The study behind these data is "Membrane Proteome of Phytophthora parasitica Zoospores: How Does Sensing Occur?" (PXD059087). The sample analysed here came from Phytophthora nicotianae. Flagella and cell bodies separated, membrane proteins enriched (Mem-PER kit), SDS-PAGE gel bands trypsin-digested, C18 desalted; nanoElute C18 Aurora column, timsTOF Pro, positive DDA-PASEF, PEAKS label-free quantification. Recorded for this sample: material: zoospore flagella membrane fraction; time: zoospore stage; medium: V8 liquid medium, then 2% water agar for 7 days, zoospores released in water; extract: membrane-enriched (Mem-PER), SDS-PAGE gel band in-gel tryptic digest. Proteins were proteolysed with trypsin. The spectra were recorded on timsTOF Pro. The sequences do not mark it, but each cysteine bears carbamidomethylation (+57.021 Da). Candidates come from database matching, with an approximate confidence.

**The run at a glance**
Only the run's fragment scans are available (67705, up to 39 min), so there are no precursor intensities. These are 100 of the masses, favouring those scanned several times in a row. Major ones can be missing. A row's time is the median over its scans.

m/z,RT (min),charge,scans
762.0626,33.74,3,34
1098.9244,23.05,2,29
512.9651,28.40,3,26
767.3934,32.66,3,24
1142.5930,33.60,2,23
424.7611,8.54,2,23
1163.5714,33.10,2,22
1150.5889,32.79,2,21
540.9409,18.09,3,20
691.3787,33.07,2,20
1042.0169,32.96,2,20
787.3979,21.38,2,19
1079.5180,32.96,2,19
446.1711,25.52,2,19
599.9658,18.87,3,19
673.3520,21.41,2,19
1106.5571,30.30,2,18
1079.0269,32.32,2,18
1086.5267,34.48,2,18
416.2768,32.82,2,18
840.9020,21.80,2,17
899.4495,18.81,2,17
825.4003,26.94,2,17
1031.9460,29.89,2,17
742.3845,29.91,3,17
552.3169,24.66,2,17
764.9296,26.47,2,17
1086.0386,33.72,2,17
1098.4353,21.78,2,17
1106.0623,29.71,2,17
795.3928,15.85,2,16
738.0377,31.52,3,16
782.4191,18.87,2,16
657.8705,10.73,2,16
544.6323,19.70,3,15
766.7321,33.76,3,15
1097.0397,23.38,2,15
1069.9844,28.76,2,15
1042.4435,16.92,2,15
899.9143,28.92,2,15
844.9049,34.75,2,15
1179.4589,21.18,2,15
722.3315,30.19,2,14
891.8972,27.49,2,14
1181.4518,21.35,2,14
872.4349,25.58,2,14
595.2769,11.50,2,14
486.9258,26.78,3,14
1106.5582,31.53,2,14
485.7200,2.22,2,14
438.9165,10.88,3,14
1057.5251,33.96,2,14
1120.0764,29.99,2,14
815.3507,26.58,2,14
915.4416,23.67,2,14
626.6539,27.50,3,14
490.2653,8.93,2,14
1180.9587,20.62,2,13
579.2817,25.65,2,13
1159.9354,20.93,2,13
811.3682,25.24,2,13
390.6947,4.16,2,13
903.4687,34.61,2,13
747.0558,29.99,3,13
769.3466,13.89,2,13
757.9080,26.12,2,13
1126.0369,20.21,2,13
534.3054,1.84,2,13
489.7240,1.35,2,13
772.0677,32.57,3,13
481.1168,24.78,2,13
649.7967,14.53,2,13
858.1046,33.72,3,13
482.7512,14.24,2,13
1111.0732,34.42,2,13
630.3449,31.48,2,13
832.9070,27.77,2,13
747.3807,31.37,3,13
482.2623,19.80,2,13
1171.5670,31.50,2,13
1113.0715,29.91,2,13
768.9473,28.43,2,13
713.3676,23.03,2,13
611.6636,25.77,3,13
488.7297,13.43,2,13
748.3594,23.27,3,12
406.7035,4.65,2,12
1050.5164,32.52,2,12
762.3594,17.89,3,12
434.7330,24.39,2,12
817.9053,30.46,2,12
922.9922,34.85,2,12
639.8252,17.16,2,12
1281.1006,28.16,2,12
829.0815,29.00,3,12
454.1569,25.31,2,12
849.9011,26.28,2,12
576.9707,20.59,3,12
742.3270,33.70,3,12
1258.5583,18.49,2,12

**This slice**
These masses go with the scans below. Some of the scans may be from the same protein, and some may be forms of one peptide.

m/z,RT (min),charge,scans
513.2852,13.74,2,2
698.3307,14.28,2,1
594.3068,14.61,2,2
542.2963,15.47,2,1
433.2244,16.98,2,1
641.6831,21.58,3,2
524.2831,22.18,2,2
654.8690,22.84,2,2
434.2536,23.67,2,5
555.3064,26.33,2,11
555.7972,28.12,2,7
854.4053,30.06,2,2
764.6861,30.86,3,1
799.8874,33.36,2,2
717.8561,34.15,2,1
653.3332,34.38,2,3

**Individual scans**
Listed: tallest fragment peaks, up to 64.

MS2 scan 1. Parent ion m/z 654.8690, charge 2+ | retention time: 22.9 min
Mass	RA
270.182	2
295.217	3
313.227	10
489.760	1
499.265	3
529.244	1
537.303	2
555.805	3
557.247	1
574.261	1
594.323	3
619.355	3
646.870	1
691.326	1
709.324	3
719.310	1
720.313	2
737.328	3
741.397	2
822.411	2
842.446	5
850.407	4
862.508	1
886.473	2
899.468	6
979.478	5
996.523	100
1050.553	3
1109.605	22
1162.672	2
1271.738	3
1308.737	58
Fragment annotation:
537.303,y4
594.323,y5 +G
741.397,y6 +F
842.446,y7 +T
899.468,y8 +G
996.523,y9 +P
1109.605,y10 +L
619.355,y11^2 +K
313.227,b3 +AKL
886.473,b9
489.760,y9-18^2
295.217,b3-18
1308.737,parent
574.261,PGTFGN internal
Sequence: AKLPGTFGNYIK
Certainty: 99%
Competing matches: -
From: Glutathione peroxidase (L917_00117, W2M4D6)

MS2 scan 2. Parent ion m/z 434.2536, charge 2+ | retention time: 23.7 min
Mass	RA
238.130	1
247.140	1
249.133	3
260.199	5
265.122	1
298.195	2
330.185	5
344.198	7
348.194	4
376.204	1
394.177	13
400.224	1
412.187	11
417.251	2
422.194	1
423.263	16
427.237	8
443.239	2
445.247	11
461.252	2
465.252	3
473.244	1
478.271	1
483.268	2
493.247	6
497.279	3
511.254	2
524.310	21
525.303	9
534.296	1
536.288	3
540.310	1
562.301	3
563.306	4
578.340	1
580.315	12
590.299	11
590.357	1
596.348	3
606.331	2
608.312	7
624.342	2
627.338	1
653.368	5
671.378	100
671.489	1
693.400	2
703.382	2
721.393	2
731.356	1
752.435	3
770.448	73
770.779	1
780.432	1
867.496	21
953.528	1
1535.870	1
Fragment annotation:
260.199,y2 +LK
423.263,y3 +Y
524.310,y4 +T
671.378,y5 +F
770.448,y6 +V
344.198,b3 +PVF
445.247,b4 +T
608.312,b5 +Y
721.393,b6 +L
653.368,y5-18
752.435,y6-18
427.237,b4-18
590.299,b5-18
703.382,b6-18
417.251,a4
580.315,a5
693.400,a6
867.496,parent
330.185,VFT-18 internal
348.194,VFT internal
394.177,FTY-18 internal
412.187,FTY internal
511.254,VFTY internal
Sequence: PVFTYLK
Certainty: 99%
Competing matches: -
From: Glutathione peroxidase (L917_00117, W2M4D6)

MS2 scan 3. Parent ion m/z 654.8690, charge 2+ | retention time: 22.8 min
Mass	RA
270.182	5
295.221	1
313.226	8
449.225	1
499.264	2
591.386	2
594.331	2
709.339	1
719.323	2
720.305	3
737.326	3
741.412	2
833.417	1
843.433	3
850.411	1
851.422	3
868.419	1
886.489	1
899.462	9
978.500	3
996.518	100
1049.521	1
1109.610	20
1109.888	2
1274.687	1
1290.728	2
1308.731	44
Same precursor as scan 1 and at about the same time. The peaks in common include that scan's b3, b9, y5, y6, y8, y9 and y10.
Fragment annotation:
594.331,y5
741.412,y6 +F
899.462,y8 +GT
996.518,y9 +P
1109.610,y10 +L
313.226,b3 +AKL
886.489,b9
978.500,y9-18
295.221,b3-18
Sequence: AKLPGTFGNYIK
Certainty: 99%
Competing matches: -
From: Glutathione peroxidase (L917_00117, W2M4D6)

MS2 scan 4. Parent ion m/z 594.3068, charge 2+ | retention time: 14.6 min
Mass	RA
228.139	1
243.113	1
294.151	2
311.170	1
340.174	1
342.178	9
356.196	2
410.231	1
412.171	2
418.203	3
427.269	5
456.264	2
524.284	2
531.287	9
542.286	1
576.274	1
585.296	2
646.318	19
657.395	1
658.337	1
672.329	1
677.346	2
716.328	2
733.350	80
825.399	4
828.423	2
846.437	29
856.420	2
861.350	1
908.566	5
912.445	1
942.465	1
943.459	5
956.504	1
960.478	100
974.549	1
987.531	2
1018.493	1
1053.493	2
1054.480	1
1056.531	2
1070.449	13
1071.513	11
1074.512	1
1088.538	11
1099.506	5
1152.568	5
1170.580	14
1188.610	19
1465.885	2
Fragment annotation:
418.203,y3 +ENR
531.287,y4 +L
646.318,y5 +D
733.350,y6 +S
846.437,y7 +I
960.478,y8 +N
1088.538,y9 +Q
342.178,b3 +VQN
716.328,y6-17
828.423,y7-18
942.465,y8-18
943.459,y8-17
1071.513,y9-17
524.284,b5-18
585.296,parent-18^2
356.196,QNI internal
Sequence: VQNISDLENR
Certainty: 99%
Competing matches: -
From: Trafficking protein particle complex subunit (L914_01402, W2HK96)

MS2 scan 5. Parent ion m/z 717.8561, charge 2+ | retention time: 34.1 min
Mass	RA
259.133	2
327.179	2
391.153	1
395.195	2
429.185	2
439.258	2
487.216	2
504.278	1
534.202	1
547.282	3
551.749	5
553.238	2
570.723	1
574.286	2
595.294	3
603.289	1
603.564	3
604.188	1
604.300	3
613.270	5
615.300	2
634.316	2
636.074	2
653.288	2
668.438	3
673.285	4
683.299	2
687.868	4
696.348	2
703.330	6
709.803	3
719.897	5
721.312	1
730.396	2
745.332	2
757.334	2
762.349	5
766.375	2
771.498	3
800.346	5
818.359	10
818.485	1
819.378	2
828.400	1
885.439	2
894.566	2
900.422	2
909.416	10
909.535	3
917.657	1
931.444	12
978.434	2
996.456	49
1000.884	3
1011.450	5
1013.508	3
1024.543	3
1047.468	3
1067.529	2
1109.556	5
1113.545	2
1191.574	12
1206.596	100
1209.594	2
Fragment annotation:
762.349,y6
909.416,y7 +F
996.456,y8 +S
1109.556,y9 +L
1206.596,y10 +P
439.258,b4
931.444,b8
259.133,y2-17
615.300,y5-18
745.332,y6-17
978.434,y8-18
595.294,y10-17^2
574.286,PLSFE internal
703.330,PLSFEE internal
Sequence: DLPLSFEEDIKE
Certainty: 99%
Competing matches: -
From: Glutathione peroxidase (L917_00117, W2M4D6)

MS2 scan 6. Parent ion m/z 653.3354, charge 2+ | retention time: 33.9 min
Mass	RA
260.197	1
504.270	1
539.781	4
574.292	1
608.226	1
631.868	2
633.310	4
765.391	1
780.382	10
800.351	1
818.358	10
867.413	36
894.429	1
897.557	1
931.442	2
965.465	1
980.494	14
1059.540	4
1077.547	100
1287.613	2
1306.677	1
Compared with scan 5, this peptide measures about 129.04 Da lighter. Shared peaks include scan 5's b8. Moved by the same mass: that scan's y6 to 633.310 (y5 here), y7 to 780.382 (y6 here), y8 to 867.413 (y7 here), y9 to 980.494 (y8 here), y10 to 1077.547 (y9 here).
Fragment annotation:
260.197,y2 +IK
504.270,y4 +ED
633.310,y5 +E
780.382,y6 +F
867.413,y7 +S
980.494,y8 +L
1077.547,y9 +P
931.442,b8
1059.540,y9-18
574.292,PLSFE internal
Sequence: DLPLSFEEDIK
Certainty: 99%
Competing matches: -
From: Glutathione peroxidase (L917_00117, W2M4D6)

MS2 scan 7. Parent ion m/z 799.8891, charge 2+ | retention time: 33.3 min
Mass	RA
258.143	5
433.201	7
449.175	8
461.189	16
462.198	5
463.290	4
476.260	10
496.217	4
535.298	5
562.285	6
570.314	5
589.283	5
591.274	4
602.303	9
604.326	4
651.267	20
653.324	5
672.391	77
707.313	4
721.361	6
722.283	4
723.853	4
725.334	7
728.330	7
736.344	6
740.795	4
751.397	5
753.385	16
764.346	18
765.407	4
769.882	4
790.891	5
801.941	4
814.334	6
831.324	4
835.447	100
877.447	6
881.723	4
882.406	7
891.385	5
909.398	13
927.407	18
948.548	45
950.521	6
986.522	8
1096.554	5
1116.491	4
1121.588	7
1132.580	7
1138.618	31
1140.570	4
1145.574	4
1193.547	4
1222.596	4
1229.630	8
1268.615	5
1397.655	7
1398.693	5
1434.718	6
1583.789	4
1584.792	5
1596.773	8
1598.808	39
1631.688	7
Fragment annotation: nothing assigned
Sequence: unknown

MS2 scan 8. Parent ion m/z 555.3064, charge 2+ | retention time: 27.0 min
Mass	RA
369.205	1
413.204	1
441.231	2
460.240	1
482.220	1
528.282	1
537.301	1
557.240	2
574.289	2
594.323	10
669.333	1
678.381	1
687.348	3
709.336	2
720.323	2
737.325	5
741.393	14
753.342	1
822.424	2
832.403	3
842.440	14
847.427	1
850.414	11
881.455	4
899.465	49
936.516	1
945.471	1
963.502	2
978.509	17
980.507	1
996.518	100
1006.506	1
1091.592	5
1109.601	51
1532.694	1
Against scan 1, the neutral mass is about 199.13 Da lighter. Shared peaks include scan 1's y4, y5, y6, y7, y8 and y9. Moved by the same mass: that scan's b9 to 687.348 (b7 here).
Fragment annotation:
537.301,y4
594.323,y5 +G
741.393,y6 +F
842.440,y7 +T
899.465,y8 +G
996.518,y9 +P
687.348,b7
850.414,b8 +Y
963.502,b9 +I
413.204,y7-17^2
881.455,y8-18
441.231,y8-18^2
978.509,y9-18
669.333,b7-18
832.403,b8-18
945.471,b9-18
1109.601,parent
Sequence: LPGTFGNYIK
Certainty: 99%
Competing matches: -
From: Glutathione peroxidase (L917_00117, W2M4D6)

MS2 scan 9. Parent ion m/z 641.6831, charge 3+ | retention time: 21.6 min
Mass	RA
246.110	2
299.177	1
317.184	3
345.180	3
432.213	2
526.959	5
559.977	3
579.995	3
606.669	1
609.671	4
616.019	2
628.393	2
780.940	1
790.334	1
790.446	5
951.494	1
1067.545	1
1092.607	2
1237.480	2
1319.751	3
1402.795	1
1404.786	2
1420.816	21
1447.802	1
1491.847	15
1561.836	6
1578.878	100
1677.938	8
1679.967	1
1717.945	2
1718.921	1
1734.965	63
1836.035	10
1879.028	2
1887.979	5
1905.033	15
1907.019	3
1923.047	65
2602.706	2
Fragment annotation:
628.393,y5
1092.607,y9
1319.751,y11 +NL
1420.816,y12 +T
1491.847,y13 +A
1578.878,y14 +S
1677.938,y15 +V
1734.965,y16 +G
1836.035,y17 +T
246.110,b3 +STG
345.180,b4 +V
432.213,b5 +S
1067.545,b11
1402.795,y12-18
1561.836,y14-17
780.940,y14-18^2
1717.945,y16-17
317.184,a4
1923.047,parent
Sequence: STGVSATNLHVLDRPLSR
Certainty: 99%
Competing matches: -
From: Trafficking protein particle complex subunit (L914_01402, W2HK96)

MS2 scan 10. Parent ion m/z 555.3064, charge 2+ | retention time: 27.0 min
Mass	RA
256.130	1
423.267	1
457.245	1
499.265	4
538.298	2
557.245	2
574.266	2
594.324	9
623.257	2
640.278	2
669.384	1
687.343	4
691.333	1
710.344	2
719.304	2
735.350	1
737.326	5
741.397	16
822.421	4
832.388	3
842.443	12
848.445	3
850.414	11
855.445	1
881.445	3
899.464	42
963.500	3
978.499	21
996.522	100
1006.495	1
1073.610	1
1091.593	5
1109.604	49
The same precursor as scan 8 and at about the same time. Shared peaks include that scan's b7, b8, b9, y5, y6, y7, y8 and y9.
Fragment annotation:
423.267,y3 +YIK
594.324,y5 +GN
741.397,y6 +F
842.443,y7 +T
899.464,y8 +G
996.522,y9 +P
687.343,b7
850.414,b8 +Y
963.500,b9 +I
881.445,y8-18
978.499,y9-18
822.421,a8
1109.604,parent
256.130,PGT internal
574.266,PGTFGN internal
Sequence: LPGTFGNYIK
Certainty: 99%
Competing matches: -
From: Glutathione peroxidase (L917_00117, W2M4D6)

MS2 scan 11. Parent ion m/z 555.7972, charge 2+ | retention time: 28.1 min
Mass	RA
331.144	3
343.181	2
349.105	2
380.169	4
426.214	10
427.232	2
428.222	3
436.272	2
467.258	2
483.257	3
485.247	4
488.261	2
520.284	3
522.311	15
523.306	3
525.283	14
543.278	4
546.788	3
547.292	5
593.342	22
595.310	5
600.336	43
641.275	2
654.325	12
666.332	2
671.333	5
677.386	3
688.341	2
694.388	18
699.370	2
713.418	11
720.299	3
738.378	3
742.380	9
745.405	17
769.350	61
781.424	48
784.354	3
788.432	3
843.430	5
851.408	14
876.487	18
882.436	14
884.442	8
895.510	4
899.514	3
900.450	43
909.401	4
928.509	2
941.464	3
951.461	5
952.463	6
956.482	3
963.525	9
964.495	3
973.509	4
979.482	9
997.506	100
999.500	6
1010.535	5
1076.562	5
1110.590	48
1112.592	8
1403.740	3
Against scan 8, this peptide measures about 0.98 Da heavier. Shifted by that mass: scan 8's b7 to 688.341, b8 to 851.408, b9 to 964.495, y5 to 595.310, y6 to 742.380.
Fragment annotation:
595.310,y5
742.380,y6 +F
843.430,y7 +T
900.450,y8 +G
997.506,y9 +P
688.341,b7
851.408,b8 +Y
964.495,b9 +I
520.284,y4-18
882.436,y8-18
979.482,y9-18
546.788,parent-18^2
547.292,parent-17^2
1110.590,parent
Sequence: LPGTFGN[Deamidated]YIK
Certainty: 90%
Competing matches: -
From: Glutathione peroxidase (L917_00117, W2M4D6)

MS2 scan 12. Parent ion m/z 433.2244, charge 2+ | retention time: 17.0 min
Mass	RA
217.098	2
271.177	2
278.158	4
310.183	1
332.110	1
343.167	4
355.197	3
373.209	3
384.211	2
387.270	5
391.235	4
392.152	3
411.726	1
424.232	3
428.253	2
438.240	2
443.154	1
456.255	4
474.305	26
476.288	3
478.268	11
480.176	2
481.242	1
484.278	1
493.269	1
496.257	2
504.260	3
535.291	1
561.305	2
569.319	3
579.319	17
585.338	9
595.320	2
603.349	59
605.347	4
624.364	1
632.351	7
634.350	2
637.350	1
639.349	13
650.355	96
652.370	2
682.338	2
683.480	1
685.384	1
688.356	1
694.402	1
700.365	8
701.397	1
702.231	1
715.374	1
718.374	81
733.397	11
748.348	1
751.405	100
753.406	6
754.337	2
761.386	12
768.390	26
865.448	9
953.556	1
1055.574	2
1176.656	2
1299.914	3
Fragment annotation:
387.270,y3 +VIR
474.305,y4 +S
603.349,y5 +E
718.374,y6 +D
392.152,b3 +FDE
271.177,y2-17
585.338,y5-18
700.365,y6-18
865.448,parent
332.110,DES internal
Sequence: FDESVIR
Certainty: 85%
Competing matches: -
From: Trafficking protein particle complex subunit (L914_01402, W2HK96)

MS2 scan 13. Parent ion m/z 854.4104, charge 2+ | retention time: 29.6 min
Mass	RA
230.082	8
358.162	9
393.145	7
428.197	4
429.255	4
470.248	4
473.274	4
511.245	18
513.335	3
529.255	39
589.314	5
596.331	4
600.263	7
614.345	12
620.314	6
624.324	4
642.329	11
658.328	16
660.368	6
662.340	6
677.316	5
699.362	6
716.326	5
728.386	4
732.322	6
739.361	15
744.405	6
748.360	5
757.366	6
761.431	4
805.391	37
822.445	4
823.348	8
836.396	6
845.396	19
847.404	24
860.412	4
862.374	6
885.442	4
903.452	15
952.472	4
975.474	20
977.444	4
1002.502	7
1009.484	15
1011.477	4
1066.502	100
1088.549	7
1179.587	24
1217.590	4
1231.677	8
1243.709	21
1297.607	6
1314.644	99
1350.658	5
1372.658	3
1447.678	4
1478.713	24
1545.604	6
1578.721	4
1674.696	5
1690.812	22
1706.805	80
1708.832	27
Fragment annotation: nothing assigned
Sequence: none found

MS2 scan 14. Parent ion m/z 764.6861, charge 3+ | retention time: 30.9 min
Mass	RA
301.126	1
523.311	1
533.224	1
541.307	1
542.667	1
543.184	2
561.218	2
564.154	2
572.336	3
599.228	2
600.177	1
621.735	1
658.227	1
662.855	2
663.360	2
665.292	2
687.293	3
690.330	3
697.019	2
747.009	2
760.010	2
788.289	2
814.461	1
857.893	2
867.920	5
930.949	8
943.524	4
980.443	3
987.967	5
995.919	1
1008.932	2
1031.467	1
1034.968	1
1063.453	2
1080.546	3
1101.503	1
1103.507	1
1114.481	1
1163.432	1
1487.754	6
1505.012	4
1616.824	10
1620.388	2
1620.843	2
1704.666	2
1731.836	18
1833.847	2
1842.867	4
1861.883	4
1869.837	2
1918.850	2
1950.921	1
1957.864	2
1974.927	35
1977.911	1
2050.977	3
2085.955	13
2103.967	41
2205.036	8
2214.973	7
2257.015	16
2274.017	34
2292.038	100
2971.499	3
Fragment annotation:
572.336,y5
814.461,y7 +LE
943.524,y8 +E
662.855,y11^2 +MIH
1487.754,y12 +Y
1616.824,y13 +E
1731.836,y14 +D
930.949,y15^2 +E
1974.927,y16 +N
987.967,y16^2
2103.967,y17 +E
2205.036,y18 +T
561.218,b5
857.893,y14-17^2
1842.867,y15-18
1957.864,y16-17
2085.955,y17-18
658.227,b6-18
533.224,a5
2292.038,parent
663.360,y11^2 M+1
Sequence: STENEDEYMIHELEPLTNK
Certainty: 99%
Competing matches: -
From: Trafficking protein particle complex subunit (L914_01402, W2HK96)

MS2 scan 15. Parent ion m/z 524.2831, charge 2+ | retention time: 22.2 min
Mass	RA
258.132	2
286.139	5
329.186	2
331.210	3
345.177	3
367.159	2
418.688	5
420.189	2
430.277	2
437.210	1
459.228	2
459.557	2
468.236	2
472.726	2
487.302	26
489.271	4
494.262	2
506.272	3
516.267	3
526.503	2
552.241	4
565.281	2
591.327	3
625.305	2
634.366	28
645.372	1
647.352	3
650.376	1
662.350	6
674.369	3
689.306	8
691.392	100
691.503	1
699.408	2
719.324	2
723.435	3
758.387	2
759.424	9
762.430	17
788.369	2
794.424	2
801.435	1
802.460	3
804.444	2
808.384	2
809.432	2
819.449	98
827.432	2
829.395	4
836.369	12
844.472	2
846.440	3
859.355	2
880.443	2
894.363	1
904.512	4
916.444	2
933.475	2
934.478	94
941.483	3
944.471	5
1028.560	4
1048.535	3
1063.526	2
Fragment annotation:
331.210,y3 +GVR
430.277,y4 +V
487.302,y5 +G
634.366,y6 +F
691.392,y7 +G
762.430,y8 +A
819.449,y9 +G
934.478,y10 +D
286.139,b3 +LDG
674.369,y7-17
459.228,y10-17^2
Sequence: LDGAGFGVGVR
Certainty: 99%
Competing matches: -
From: Trafficking protein particle complex subunit (L914_01402, W2HK96)

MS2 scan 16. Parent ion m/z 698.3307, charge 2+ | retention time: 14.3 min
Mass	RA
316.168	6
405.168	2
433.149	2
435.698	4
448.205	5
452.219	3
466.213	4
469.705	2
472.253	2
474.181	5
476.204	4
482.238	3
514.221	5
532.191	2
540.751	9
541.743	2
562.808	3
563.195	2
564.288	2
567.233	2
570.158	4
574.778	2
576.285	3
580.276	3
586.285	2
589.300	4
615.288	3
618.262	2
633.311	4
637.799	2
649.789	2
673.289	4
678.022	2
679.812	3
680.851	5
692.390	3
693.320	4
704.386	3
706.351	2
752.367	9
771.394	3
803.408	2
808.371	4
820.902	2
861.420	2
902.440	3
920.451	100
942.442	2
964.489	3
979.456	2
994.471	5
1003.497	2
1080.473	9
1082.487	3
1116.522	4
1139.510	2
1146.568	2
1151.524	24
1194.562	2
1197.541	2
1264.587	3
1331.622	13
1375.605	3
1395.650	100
Fragment annotation: nothing assigned
Sequence: unidentified

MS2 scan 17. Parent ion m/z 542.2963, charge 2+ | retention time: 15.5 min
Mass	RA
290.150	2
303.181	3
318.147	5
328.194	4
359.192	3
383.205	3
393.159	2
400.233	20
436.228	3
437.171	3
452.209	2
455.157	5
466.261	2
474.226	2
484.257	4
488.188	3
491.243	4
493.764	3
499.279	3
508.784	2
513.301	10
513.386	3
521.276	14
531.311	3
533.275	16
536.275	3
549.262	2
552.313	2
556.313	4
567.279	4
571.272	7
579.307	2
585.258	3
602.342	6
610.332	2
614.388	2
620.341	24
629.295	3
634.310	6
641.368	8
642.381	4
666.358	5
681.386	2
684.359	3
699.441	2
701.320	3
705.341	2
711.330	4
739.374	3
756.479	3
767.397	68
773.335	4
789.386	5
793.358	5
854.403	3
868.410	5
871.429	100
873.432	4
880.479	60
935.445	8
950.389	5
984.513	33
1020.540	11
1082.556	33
Fragment annotation:
303.181,y2 +QR
400.233,y3 +P
641.368,y5 +QL
871.429,y7 +DD
984.513,y8 +L
571.272,b5
684.359,b6 +L
383.205,y3-17
739.374,y6-17
854.403,y7-17
666.358,b6-18
Sequence: VLDDQLPQR
Certainty: 99%
Competing matches: -
From: Copine C-terminal domain-containing protein (L917_07837, W2L9R7)

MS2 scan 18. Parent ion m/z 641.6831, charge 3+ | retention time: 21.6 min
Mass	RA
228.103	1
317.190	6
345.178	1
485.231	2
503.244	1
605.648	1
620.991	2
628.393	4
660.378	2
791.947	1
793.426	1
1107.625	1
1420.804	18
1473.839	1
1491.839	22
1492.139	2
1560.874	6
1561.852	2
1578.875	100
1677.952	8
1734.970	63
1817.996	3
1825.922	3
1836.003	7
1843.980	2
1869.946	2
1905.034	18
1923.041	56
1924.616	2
Same precursor as scan 9 and at about the same time. Shared peaks include scan 9's b4, y5, y12, y13, y14, y15, y16 and y17.
Fragment annotation:
628.393,y5
660.378,y11^2
1420.804,y12 +T
1491.839,y13 +A
1578.875,y14 +S
1677.952,y15 +V
1734.970,y16 +G
1836.003,y17 +T
345.178,b4
503.244,b6 +SA
1473.839,y13-18
1560.874,y14-18
1561.852,y14-17
1817.996,y17-18
485.231,b6-18
1923.041,parent
Sequence: STGVSATNLHVLDRPLSR
Certainty: 90%
Competing matches: -
From: Trafficking protein particle complex subunit (L914_01402, W2HK96)

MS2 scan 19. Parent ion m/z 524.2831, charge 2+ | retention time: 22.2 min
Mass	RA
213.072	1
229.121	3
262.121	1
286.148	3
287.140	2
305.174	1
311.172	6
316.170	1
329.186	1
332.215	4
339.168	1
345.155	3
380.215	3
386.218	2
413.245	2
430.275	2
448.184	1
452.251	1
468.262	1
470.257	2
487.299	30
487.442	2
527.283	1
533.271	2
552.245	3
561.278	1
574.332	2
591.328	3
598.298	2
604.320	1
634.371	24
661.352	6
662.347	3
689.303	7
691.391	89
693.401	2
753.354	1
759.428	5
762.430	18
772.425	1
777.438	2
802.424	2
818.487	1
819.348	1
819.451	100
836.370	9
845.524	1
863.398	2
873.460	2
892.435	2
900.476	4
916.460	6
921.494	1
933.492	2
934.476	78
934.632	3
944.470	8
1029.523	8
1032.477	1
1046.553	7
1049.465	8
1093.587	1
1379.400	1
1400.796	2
Same precursor as scan 15 and at about the same time. Recurring here: scan 15's y4, y5, y6, y7, y8, y9 and y10.
Fragment annotation:
430.275,y4
487.299,y5 +G
634.371,y6 +F
691.391,y7 +G
762.430,y8 +A
819.451,y9 +G
934.476,y10 +D
229.121,b2 +LD
873.460,b10
413.245,y4-17
802.424,y9-17
916.460,y10-18
339.168,b4-18
262.121,GFG internal
Sequence: LDGAGFGVGVR
Certainty: 99%
Competing matches: -
From: Trafficking protein particle complex subunit (L914_01402, W2HK96)

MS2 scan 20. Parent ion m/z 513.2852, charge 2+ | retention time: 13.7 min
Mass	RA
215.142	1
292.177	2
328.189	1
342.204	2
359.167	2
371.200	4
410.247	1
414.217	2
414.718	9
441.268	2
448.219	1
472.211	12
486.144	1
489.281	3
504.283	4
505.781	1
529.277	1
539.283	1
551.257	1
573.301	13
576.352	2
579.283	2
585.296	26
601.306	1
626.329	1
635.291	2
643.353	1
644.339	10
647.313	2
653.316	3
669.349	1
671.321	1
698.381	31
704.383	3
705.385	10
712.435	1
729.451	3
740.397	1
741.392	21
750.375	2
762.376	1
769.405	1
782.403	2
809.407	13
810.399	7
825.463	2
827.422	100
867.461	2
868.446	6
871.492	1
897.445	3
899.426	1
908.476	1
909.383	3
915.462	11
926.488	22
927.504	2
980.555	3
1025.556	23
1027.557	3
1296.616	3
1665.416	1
Fragment annotation:
472.211,y3 +CHR
585.296,y4 +L
698.381,y5 +L
827.422,y6 +E
414.217,y6^2
926.488,y7 +V
328.189,b3 +VVE
441.268,b4 +L
809.407,y6-18
810.399,y6-17
908.476,y7-18
504.283,parent-18^2
1025.556,parent
342.204,VEL internal
Sequence: VVELLCHR
Certainty: 99%
Competing matches: -
From: Trafficking protein particle complex subunit (L914_01402, W2HK96)

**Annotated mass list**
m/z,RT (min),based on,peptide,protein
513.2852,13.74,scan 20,VVELLCHR,Trafficking protein particle complex subunit (W2HK96)
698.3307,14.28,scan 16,not assigned,-
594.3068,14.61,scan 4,VQNISDLENR,Trafficking protein particle complex subunit (W2HK96)
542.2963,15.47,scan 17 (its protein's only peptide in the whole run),VLDDQLPQR,Copine C-terminal domain-containing protein (W2L9R7) (rests on one peptide)
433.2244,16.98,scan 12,FDESVIR,Trafficking protein particle complex subunit (W2HK96)
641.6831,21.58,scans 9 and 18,STGVSATNLHVLDRPLSR,Trafficking protein particle complex subunit (W2HK96)
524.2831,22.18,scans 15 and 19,LDGAGFGVGVR,Trafficking protein particle complex subunit (W2HK96)
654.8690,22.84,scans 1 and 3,AKLPGTFGNYIK,Glutathione peroxidase (W2M4D6)
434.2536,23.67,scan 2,PVFTYLK,Glutathione peroxidase (W2M4D6)
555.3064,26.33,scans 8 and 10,LPGTFGNYIK,Glutathione peroxidase (W2M4D6)
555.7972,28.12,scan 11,LPGTFGN[Deamidated]YIK,Glutathione peroxidase (W2M4D6)
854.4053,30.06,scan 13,not assigned,-
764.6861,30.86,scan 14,STENEDEYMIHELEPLTNK,Trafficking protein particle complex subunit (W2HK96)
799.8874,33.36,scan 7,not assigned,-
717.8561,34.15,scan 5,DLPLSFEEDIKE,Glutathione peroxidase (W2M4D6)
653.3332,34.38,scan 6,DLPLSFEEDIK,Glutathione peroxidase (W2M4D6)

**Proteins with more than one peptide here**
- Scans 1, 2, 3, 5, 6, 8, 10 and 11: 5 peptides of Glutathione peroxidase (L917_00117, W2M4D6). These scans cover residues 442-460 and 482-493 of its 561 residues.
- Scans 4, 9, 12, 14, 15, 18, 19 and 20: 6 peptides of Trafficking protein particle complex subunit (L914_01402, W2HK96). These scans cover residues 20-37, 62-90, 126-144 and 199-205 of its 211 residues.